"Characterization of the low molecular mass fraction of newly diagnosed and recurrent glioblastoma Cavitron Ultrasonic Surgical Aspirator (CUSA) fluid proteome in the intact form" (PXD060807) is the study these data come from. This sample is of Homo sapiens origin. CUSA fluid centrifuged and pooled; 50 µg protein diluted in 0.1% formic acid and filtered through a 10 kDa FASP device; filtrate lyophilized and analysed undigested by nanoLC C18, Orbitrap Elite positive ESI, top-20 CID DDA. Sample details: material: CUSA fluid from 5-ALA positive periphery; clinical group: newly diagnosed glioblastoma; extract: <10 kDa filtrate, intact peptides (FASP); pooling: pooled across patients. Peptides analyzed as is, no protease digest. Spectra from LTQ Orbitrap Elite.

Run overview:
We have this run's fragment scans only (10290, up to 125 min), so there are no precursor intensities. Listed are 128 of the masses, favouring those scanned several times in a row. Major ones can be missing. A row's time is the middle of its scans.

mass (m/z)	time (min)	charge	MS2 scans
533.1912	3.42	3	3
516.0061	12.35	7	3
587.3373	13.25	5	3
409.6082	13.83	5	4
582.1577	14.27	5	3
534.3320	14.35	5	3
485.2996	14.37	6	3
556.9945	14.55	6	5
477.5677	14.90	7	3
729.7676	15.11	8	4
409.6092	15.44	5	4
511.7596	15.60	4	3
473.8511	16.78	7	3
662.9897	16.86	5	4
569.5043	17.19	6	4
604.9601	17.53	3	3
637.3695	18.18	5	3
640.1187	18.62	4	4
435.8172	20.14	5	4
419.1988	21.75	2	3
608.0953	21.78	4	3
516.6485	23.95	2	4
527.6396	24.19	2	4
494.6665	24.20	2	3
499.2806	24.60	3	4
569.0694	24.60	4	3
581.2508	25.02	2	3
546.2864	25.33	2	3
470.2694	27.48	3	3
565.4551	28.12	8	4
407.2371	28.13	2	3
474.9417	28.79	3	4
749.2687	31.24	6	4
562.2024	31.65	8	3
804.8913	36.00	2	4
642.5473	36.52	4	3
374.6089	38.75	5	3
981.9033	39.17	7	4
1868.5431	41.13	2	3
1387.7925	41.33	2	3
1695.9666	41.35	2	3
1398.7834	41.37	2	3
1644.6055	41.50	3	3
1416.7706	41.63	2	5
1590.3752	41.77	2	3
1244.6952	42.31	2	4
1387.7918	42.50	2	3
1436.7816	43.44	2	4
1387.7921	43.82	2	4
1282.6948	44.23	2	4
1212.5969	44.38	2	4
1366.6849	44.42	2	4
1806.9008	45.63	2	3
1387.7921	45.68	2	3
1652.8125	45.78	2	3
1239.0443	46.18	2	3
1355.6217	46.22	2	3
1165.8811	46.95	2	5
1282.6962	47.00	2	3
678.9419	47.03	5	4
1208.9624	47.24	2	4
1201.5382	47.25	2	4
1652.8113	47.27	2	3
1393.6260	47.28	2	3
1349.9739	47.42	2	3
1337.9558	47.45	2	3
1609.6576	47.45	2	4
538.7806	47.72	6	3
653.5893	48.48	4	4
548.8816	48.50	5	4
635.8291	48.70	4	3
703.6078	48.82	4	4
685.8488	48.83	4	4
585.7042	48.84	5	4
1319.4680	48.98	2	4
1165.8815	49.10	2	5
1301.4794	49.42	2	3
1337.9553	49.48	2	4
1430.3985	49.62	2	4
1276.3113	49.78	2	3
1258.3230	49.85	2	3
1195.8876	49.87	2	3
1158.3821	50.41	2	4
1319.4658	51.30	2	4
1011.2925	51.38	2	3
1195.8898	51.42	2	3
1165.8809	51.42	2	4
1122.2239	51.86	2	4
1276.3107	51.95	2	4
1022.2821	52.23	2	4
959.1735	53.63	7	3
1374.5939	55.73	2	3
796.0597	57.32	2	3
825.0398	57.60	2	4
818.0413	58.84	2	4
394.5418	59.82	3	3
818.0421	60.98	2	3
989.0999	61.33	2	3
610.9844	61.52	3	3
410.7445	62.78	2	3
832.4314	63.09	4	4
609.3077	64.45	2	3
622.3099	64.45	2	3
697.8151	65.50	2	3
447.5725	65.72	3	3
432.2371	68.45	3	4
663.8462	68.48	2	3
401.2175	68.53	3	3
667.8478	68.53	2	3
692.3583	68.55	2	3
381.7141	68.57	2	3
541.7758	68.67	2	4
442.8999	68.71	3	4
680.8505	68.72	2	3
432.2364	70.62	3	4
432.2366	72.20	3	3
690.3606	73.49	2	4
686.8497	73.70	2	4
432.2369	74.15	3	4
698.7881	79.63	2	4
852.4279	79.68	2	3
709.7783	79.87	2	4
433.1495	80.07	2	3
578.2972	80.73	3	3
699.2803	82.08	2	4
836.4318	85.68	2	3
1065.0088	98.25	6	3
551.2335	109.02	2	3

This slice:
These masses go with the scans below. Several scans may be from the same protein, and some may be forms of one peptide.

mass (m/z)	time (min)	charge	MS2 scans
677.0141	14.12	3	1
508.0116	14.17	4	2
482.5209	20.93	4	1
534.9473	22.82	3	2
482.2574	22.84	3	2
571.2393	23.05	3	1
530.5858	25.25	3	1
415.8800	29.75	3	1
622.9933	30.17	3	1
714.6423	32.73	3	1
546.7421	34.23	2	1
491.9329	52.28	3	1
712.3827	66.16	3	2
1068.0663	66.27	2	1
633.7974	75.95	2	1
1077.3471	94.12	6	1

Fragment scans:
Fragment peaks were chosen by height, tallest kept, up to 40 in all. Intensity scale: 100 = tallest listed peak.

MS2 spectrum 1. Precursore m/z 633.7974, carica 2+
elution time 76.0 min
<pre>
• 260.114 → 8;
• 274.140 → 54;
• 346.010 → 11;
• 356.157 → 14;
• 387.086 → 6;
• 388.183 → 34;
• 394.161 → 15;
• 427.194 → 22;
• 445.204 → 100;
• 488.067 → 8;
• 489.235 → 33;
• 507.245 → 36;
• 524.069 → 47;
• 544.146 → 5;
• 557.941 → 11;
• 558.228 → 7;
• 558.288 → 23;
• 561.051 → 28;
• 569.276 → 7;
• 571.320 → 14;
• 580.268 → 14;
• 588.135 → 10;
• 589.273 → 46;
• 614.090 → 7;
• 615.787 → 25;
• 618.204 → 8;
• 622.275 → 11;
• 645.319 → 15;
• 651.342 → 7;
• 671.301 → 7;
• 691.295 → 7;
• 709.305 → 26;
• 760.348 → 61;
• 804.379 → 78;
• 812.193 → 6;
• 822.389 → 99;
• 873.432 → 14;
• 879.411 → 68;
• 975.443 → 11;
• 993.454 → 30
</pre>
Assignments: y3 +PSA 274.14, y4 +N 388.18, y5 +G 445.20, y6 +L 558.29, y7 +S 645.32, y8 +D 760.35, y9 +L 873.43, b3 +[Acetyl]-SYT 394.16, b4 +L 507.25, b5 +D 622.28, b6 +S 709.31, b7 +L 822.39, b8 +G 879.41, b9 +N 993.45, y5-H2O 427.19, b4-H2O 489.24, b6-H2O 691.30, b7-H2O 804.38, b9-H2O 975.44, internal GNPS 356.16
Candidate: [Acetyl]-SYTLDSLGNPSA
Probability: 99%
From: Neurofilament medium polypeptide (NEFM, P07197)

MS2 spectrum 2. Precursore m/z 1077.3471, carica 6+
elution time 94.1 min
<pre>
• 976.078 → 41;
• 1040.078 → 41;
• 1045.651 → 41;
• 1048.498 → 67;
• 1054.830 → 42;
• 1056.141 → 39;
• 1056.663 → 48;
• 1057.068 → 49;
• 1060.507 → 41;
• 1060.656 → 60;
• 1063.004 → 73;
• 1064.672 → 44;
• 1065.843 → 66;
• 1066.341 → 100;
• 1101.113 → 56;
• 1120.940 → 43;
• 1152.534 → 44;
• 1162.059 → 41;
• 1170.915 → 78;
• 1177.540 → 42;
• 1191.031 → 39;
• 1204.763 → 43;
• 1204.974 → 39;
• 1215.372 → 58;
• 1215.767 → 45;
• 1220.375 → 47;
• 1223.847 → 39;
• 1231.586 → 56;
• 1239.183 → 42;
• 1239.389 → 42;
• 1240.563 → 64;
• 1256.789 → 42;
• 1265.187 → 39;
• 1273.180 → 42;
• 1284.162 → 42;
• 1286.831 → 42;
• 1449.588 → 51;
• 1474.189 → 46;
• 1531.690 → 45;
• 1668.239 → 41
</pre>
Assignments: none made
Candidate: no reliable match

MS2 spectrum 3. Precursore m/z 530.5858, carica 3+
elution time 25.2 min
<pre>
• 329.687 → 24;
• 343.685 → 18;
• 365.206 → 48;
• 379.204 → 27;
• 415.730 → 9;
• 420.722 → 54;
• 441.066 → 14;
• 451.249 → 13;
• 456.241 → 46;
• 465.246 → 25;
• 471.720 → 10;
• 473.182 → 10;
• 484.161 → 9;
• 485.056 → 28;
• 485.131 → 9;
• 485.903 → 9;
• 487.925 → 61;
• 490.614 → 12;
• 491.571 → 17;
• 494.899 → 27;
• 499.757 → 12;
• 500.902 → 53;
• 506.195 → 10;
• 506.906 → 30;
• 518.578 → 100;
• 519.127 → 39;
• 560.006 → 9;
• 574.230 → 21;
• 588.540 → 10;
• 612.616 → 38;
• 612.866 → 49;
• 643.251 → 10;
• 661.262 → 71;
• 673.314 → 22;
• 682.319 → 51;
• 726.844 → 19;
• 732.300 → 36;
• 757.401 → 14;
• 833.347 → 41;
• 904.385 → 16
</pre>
Assignments: y4 473.18, y5 +T 574.23, y6 +S 661.26, y7 +A 732.30, y8 +T 833.35, y9 +A 904.39, y14²⁺ 726.84, b6²⁺ 343.69, b7 +A 757.40, b7²⁺ 379.20, b9²⁺ +TA 465.25, b13²⁺ 682.32, y6-H2O 643.25, b8-H2O²⁺ 420.72, b9-H2O²⁺ 456.24, b10-H2O²⁺ 499.76, b13-H2O²⁺ 673.31
Candidate: HGSKYLATASTMDHA
Probability: 99%
From: Myelin basic protein (MBP, P02686)

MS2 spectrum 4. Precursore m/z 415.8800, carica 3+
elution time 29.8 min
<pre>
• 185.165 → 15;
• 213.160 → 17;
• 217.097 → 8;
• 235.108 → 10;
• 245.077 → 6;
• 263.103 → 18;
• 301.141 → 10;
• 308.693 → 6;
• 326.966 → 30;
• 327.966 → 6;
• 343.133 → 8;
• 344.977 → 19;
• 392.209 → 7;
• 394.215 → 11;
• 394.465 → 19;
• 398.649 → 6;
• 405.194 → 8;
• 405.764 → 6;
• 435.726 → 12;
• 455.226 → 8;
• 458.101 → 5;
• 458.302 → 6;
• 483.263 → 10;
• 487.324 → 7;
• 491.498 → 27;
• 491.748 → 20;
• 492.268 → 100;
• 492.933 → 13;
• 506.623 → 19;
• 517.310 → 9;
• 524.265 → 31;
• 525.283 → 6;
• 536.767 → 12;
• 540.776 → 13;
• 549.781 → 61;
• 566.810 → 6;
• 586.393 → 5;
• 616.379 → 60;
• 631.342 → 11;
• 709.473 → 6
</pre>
Assignments: y8²⁺ 392.21, y9²⁺ +S 435.73, y10²⁺ +L 492.27, y11²⁺ +D 549.78, b2 +FD 263.10, y10-H2O²⁺ 483.26, y11-H2O²⁺ 540.78, a2 235.11
Candidate: FDLSHGSAQVKG
Probability: 90%
From: Hemoglobin subunit alpha (HBA1, P69905) (or a close relative)

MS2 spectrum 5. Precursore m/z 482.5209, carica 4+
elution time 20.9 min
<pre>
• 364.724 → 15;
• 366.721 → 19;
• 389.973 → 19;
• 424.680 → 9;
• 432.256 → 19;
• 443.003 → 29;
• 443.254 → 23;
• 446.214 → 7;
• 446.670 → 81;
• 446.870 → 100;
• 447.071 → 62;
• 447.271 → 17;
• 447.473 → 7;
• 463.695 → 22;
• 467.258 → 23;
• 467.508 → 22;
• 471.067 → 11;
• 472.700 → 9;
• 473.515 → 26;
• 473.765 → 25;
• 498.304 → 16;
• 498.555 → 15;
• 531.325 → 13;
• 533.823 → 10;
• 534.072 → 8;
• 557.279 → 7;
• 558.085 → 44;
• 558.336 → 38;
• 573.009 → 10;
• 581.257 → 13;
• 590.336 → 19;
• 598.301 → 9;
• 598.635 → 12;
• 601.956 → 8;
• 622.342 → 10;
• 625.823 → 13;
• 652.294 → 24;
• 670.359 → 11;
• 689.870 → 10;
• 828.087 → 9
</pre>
Assignments: y4 432.26, y5 +V 531.33, y17³⁺ 590.34, y17⁴⁺ 443.00, b13-H2O²⁺ 625.82, b14-H2O²⁺ 689.87, y17⁴⁺+i 443.25
Candidate: ASPKPAGLKESSDKVSRVA
Probability: 60%
From: Microtubule-associated protein 1B (MAP1B, P46821), if the peptide is right

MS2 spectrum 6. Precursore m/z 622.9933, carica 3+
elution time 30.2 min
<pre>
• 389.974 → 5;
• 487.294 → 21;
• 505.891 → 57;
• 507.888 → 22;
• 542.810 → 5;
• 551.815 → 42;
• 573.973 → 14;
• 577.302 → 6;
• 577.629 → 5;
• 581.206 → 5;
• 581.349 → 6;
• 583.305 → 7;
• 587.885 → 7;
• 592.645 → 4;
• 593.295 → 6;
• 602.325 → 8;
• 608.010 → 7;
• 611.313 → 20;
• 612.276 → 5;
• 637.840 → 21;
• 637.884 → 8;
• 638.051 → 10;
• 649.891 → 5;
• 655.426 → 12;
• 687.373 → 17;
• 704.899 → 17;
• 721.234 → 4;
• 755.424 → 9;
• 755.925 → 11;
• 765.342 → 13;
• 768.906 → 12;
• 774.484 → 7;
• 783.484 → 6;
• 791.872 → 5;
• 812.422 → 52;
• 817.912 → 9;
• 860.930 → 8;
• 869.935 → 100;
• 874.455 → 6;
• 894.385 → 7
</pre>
Assignments: y7 774.48, y9²⁺ +AQ 487.29, y10²⁺ +E 551.82, y12²⁺ +GD 637.84, y13²⁺ +V 687.37, y14²⁺ +Y 768.91, y15²⁺ +S 812.42, y16²⁺ +D 869.94, b5 593.30, b7 +GD 765.34, b8 +E 894.39, b15²⁺ 817.91, b16²⁺ +L 874.46, y10-H2O²⁺ 542.81, y16-H2O²⁺ 860.93
Candidate: KDSYVGDEAQSKRGILT
Probability: 99%
From: Actin, cytoplasmic 1 (ACTB, P60709) (or a close relative)

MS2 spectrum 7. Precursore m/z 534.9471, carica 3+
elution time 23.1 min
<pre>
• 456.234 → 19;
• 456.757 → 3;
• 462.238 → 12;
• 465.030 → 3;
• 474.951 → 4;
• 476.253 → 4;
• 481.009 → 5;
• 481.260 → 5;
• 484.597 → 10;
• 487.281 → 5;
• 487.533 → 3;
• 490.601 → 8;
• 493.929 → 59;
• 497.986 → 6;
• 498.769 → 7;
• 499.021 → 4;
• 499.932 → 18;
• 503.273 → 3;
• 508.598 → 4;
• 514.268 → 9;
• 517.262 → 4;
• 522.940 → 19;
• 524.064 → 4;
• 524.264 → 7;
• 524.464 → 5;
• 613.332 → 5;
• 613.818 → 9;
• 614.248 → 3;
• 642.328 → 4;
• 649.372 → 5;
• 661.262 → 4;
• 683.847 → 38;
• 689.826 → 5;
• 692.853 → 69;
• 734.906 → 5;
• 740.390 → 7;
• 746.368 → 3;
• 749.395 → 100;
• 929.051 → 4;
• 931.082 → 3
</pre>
Assignments: b9²⁺ 456.76, b10²⁺ +D 514.27, b12²⁺ +AQ 613.82, b13²⁺ +G 642.33, b14²⁺ +T 692.85, b15²⁺ +L 749.40, b14-H2O²⁺ 683.85, b15-H2O²⁺ 740.39
Candidate: SAHKGFKGVDAQGTLS
Probability: 90%
From: Myelin basic protein (MBP, P02686)

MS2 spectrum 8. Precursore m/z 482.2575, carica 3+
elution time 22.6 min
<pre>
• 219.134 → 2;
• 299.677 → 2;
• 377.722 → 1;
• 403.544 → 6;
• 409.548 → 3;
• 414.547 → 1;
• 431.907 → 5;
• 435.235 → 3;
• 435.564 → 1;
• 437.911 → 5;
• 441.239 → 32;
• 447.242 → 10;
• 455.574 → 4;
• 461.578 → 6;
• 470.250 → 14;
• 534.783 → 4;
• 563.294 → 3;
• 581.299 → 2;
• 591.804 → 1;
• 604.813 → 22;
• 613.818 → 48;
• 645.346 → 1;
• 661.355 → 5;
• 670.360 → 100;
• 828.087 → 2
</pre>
Compared with scan 7, this peptide measures about 158.07 Da lighter. Shifted by that mass, divided by the ion's charge: that scan's b9²⁺ to 377.72 (b7²⁺ here), b10²⁺ to 435.24 (b8²⁺ here), b12²⁺ to 534.78 (b10²⁺ here), b13²⁺ to 563.29 (b11²⁺ here), b14²⁺ to 613.82 (b12²⁺ here).
Assignments: y2 +LS 219.13, b4 470.25, b5²⁺ +K 299.68, b7²⁺ +GV 377.72, b8²⁺ +D 435.24, b10²⁺ +AQ 534.78, b11²⁺ +G 563.29, b12²⁺ +T 613.82, b13²⁺ +L 670.36, y12-H2O²⁺ 581.30, y13-H2O²⁺ 645.35, b12-H2O²⁺ 604.81, b13-H2O²⁺ 661.36
Candidate: HKGFKGVDAQGTLS
Probability: 99%
From: Myelin basic protein (MBP, P02686)

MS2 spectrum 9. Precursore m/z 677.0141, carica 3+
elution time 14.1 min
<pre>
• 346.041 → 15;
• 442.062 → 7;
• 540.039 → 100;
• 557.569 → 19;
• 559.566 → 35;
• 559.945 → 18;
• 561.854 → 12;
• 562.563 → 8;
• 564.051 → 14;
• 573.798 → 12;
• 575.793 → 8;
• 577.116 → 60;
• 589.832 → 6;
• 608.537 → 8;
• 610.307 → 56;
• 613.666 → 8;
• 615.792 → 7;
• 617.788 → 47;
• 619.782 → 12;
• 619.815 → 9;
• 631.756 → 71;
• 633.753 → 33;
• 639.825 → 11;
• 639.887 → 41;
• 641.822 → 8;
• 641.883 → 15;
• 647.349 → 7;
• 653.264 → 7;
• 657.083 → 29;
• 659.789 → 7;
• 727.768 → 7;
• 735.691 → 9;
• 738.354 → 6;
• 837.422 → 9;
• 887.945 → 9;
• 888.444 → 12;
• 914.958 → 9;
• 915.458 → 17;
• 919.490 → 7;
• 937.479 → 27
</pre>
Assignments: y13²⁺ 738.35, y16²⁺ +PQK 914.96, y16³⁺ 610.31, b16²⁺ 887.95, b17²⁺ +V 937.48, y11-NH3²⁺ 617.79, b16²⁺+i 888.44, y16²⁺+i 915.46
Candidate: SLPQKSHGRTQDENPVVH
Probability: 60%
From: Myelin basic protein (MBP, P02686), if the peptide is right

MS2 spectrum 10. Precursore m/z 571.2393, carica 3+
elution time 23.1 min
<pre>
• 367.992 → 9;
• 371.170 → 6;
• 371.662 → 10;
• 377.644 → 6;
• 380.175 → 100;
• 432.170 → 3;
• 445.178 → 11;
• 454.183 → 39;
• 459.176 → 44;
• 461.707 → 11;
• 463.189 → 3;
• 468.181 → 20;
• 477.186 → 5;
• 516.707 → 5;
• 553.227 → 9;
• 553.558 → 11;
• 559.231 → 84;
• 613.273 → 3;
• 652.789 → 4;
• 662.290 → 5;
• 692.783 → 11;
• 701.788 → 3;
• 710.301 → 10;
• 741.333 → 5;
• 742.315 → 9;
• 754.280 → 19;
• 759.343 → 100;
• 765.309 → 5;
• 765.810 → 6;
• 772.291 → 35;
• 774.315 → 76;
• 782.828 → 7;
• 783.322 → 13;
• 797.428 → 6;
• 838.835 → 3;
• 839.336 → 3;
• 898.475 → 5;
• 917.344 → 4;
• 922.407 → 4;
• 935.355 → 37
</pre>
Assignments: y5 662.29, y6 +P 759.34, y6²⁺ 380.18, y7 +Y 922.41, y7²⁺ 461.71, y11²⁺ 652.79, y12²⁺ +D 710.30, b8²⁺ 477.19, b12²⁺ 701.79, b13²⁺ +Y 783.32, y6-H2O 741.33, y6-NH3 742.32, y6-H2O²⁺ 371.17, y6-NH3²⁺ 371.66, y13-H2O²⁺ 782.83, b7-H2O 772.29, b8-H2O 935.36, b8-H2O²⁺ 468.18, b9-H2O²⁺ 516.71, b12-H2O²⁺ 692.78, b13-H2O²⁺ 774.32, internal PSHQY 613.27
Candidate: EYDGHSTYPSHQYQ
Probability: 99%
From: Flavin reductase (NADPH) (BLVRB, P30043)

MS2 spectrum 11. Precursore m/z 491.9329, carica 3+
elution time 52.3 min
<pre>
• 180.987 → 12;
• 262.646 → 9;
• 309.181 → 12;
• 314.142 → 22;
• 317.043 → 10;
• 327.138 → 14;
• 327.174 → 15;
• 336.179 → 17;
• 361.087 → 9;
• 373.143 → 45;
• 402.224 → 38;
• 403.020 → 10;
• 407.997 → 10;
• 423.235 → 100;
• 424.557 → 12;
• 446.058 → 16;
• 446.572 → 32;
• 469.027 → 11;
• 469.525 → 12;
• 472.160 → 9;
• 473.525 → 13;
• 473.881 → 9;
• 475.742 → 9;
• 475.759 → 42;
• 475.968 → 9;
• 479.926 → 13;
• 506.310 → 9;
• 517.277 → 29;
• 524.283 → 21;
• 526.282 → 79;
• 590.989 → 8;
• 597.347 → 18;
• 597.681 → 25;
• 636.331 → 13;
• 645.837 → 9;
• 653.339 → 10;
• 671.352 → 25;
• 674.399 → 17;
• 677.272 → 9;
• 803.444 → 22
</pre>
Assignments: y4 423.24, y5 +T 524.28, y5²⁺ 262.65, y6 +F 671.35, y6²⁺ 336.18, b5 506.31, b7 +PA 674.40, b8 +E 803.44, b8²⁺ 402.22, b9²⁺ +F 475.76, b10²⁺ +T 526.28, y6-H2O 653.34, y6-H2O²⁺ 327.17, y9-H2O²⁺ 475.74, y12-H2O²⁺ 636.33, b10-H2O²⁺ 517.28
Candidate: LAAHLPAEFTPAVH
Probability: 90%
From: Hemoglobin subunit alpha (HBA1, P69905) (or a close relative)

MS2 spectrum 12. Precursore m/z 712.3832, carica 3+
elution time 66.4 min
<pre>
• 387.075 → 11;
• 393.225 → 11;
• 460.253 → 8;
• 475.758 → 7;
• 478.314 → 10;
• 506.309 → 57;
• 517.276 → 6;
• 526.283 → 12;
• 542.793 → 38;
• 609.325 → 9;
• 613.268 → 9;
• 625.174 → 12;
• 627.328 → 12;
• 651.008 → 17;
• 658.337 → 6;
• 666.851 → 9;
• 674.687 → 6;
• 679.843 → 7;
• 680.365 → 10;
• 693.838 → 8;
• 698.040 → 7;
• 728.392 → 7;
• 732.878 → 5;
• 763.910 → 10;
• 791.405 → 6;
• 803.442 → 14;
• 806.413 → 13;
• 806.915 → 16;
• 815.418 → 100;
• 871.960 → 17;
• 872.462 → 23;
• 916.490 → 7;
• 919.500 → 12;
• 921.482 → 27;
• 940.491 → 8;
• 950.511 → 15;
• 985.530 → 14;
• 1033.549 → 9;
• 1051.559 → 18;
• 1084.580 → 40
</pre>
Relative to scan 11, the neutral mass is about 661.35 Da heavier. Recurring here: scan 11's b5, b8, b9²⁺ and b10²⁺. Moved by the same mass, divided by the ion's charge: that scan's y4 to 1084.58 (y10 here), y6²⁺ to 666.85 (y12²⁺ here).
Assignments: y5 609.33, y6 +A 680.37, y8 +VH 916.49, y10 +PA 1084.58, y10²⁺ 542.79, y12²⁺ +FT 666.85, y15²⁺ +PAE 815.42, y16²⁺ +L 871.96, y17²⁺ +H 940.49, y17³⁺ 627.33, y18³⁺ +A 651.01, y19³⁺ +A 674.69, b4 393.23, b5 +L 506.31, b8 +PAE 803.44, b9 +F 950.51, b9²⁺ 475.76, b10 +T 1051.56, b10²⁺ 526.28, b14²⁺ 728.39, b15²⁺ +A 763.91, b18²⁺ +SLD 921.48, b19²⁺ +K 985.53, y12-NH3²⁺ 658.34, y15-H2O²⁺ 806.41, b10-H2O 1033.55, b10-H2O²⁺ 517.28, a5 478.31, y15-H2O²⁺+i 806.92, y16²⁺+i 872.46
Candidate: LAAHLPAEFTPAVHASLDKF
Probability: 99%
From: Hemoglobin subunit alpha (HBA1, P69905) (or a close relative)

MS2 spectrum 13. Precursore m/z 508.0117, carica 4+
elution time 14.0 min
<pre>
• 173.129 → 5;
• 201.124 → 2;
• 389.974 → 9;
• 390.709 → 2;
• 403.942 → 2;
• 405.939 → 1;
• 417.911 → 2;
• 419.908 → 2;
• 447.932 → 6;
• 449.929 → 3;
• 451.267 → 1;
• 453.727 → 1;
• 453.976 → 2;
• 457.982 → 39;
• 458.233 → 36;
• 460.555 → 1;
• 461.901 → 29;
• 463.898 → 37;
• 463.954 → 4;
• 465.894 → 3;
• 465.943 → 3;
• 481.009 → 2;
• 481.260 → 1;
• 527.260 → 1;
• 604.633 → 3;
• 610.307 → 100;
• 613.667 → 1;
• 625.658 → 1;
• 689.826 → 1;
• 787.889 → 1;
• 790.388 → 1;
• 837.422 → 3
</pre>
Assignments: y4 451.27, y16³⁺ 610.31, y16⁴⁺ 457.98, b2 +SL 201.12, a2 173.13, y16⁴⁺+i 458.23
Candidate: SLPQKSHGRTQDENPVVH
Probability: 60%
From: Myelin basic protein (MBP, P02686), if the peptide is right

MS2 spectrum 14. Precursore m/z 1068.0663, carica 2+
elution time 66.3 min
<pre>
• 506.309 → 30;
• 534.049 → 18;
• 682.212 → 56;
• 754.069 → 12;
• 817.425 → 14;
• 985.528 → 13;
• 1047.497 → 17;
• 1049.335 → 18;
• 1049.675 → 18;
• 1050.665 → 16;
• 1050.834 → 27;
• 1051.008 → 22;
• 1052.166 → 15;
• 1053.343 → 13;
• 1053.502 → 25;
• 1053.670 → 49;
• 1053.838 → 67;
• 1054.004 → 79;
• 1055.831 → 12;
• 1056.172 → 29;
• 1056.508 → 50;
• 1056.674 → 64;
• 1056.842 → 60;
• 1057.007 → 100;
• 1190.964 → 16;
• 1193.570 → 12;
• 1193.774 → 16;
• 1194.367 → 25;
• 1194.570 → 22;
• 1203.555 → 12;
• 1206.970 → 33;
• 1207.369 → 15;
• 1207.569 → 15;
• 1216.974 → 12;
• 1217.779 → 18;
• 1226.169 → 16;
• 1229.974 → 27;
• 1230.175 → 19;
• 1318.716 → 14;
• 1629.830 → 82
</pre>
Assignments: y7 817.43, y15 1629.83, b5 506.31, b13 1318.72, b19²⁺ 985.53
Candidate: LAAHLPAEFTPAVHASLDKF
Probability: 60%
From: Hemoglobin subunit alpha (HBA1, P69905) (or a close relative), if the peptide is right

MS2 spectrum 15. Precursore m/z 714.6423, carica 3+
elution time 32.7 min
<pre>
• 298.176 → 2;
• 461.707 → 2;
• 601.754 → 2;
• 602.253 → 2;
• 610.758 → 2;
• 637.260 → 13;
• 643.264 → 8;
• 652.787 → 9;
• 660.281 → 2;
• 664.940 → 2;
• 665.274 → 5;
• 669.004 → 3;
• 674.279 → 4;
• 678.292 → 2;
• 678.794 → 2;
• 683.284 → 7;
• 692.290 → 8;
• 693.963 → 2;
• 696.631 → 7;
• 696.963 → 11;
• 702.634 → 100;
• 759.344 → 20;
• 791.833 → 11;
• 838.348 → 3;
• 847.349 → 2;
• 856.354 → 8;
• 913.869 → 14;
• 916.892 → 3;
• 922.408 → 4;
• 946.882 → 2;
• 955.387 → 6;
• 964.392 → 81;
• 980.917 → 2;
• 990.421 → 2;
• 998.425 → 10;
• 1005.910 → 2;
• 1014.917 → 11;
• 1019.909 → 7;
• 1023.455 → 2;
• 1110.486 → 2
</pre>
Against scan 10, the neutral mass is about 430.21 Da heavier. Recurring here: scan 10's y6, y7, y7²⁺ and y11²⁺. Shifted by that mass, divided by the ion's charge: that scan's b8²⁺ to 692.29 (b12²⁺ here), b12²⁺ to 916.89 (b16²⁺ here), b13²⁺ to 998.43 (b17²⁺ here).
Assignments: y6 759.34, y7 +Y 922.41, y7²⁺ 461.71, y8 +T 1023.46, y9 +S 1110.49, y11²⁺ +GH 652.79, y13²⁺ +YD 791.83, y14²⁺ +E 856.35, y15²⁺ +D 913.87, y16²⁺ +T 964.39, y16³⁺ 643.26, y17²⁺ +T 1014.92, b7 838.35, b11²⁺ 610.76, b12²⁺ +Y 692.29, b16²⁺ 916.89, b17²⁺ +Y 998.43, y14-H2O²⁺ 847.35, y16-H2O²⁺ 955.39, y17-H2O²⁺ 1005.91, b3-H2O 298.18, b11-H2O²⁺ 601.75, b12-H2O²⁺ 683.28, b11-H2O²⁺+i 602.25
Candidate: LTTDEYDGHSTYPSHQYQ
Probability: 99%
From: Flavin reductase (NADPH) (BLVRB, P30043)

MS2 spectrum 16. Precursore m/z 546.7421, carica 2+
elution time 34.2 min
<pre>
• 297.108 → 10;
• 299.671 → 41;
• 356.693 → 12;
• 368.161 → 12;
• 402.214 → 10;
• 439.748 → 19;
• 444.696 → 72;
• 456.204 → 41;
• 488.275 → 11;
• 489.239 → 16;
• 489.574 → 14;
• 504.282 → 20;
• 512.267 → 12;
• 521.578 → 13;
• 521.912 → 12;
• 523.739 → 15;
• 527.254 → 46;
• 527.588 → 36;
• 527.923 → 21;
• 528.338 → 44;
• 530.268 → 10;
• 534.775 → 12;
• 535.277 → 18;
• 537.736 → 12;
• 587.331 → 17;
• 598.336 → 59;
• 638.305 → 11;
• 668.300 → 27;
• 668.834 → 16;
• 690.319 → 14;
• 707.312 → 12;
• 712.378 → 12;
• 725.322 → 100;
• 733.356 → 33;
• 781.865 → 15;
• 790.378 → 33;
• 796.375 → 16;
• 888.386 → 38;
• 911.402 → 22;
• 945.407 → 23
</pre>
Assignments: y2 +DY 297.11, y6 668.30, y7 +G 725.32, y8 +Y 888.39, y8²⁺ 444.70, y9 +G 945.41, b3 +FGY 368.16, b6 +GGR 638.31, b8 +AS 796.38, b9 +D 911.40, b9²⁺ 456.20, y7-H2O 707.31, precursor-H2O²⁺ 537.74
Candidate: FGYGGRASDY
Probability: 99%
From: Myelin basic protein (MBP, P02686)

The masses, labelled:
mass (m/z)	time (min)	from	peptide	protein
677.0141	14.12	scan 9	SLPQKSHGRTQDENPVVH (uncertain)	MBP, if the peptide is right
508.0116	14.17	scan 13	SLPQKSHGRTQDENPVVH (uncertain)	MBP, if the peptide is right
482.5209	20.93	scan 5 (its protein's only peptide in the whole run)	ASPKPAGLKESSDKVSRVA (uncertain)	MAP1B, if the peptide is right (rests on one peptide)
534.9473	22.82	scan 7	SAHKGFKGVDAQGTLS	MBP
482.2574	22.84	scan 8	HKGFKGVDAQGTLS	MBP
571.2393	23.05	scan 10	EYDGHSTYPSHQYQ	BLVRB
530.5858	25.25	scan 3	HGSKYLATASTMDHA	MBP
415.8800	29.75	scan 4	FDLSHGSAQVKG	HBA1 (or a close relative)
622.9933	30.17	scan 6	KDSYVGDEAQSKRGILT	ACTB (or a close relative)
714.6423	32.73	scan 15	LTTDEYDGHSTYPSHQYQ	BLVRB
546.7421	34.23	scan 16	FGYGGRASDY	MBP
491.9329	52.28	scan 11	LAAHLPAEFTPAVH	HBA1 (or a close relative)
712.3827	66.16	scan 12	LAAHLPAEFTPAVHASLDKF	HBA1 (or a close relative)
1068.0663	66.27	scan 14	LAAHLPAEFTPAVHASLDKF (uncertain)	HBA1 (or a close relative), if the peptide is right
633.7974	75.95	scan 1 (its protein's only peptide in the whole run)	[Acetyl]-SYTLDSLGNPSA	NEFM (rests on one peptide)
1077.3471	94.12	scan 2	unassigned	-

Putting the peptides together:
- Scans 3, 7, 8 and 16: 4 peptides of Myelin basic protein (MBP, P02686). These scans cover residues 144-158, 259-268 and 270-285 of its 304 residues. Scans 9 and 13 may belong here too.
- Scans 4, 11 and 12: 3 peptides of Hemoglobin subunit alpha (HBA1, P69905). These scans cover residues 47-58 and 110-129 of its 142 residues. Scan 14 may belong here too.
- Scans 10 and 15: 2 peptides of Flavin reductase (NADPH) (BLVRB, P30043). These scans cover residues 189-206 of its 206 residues.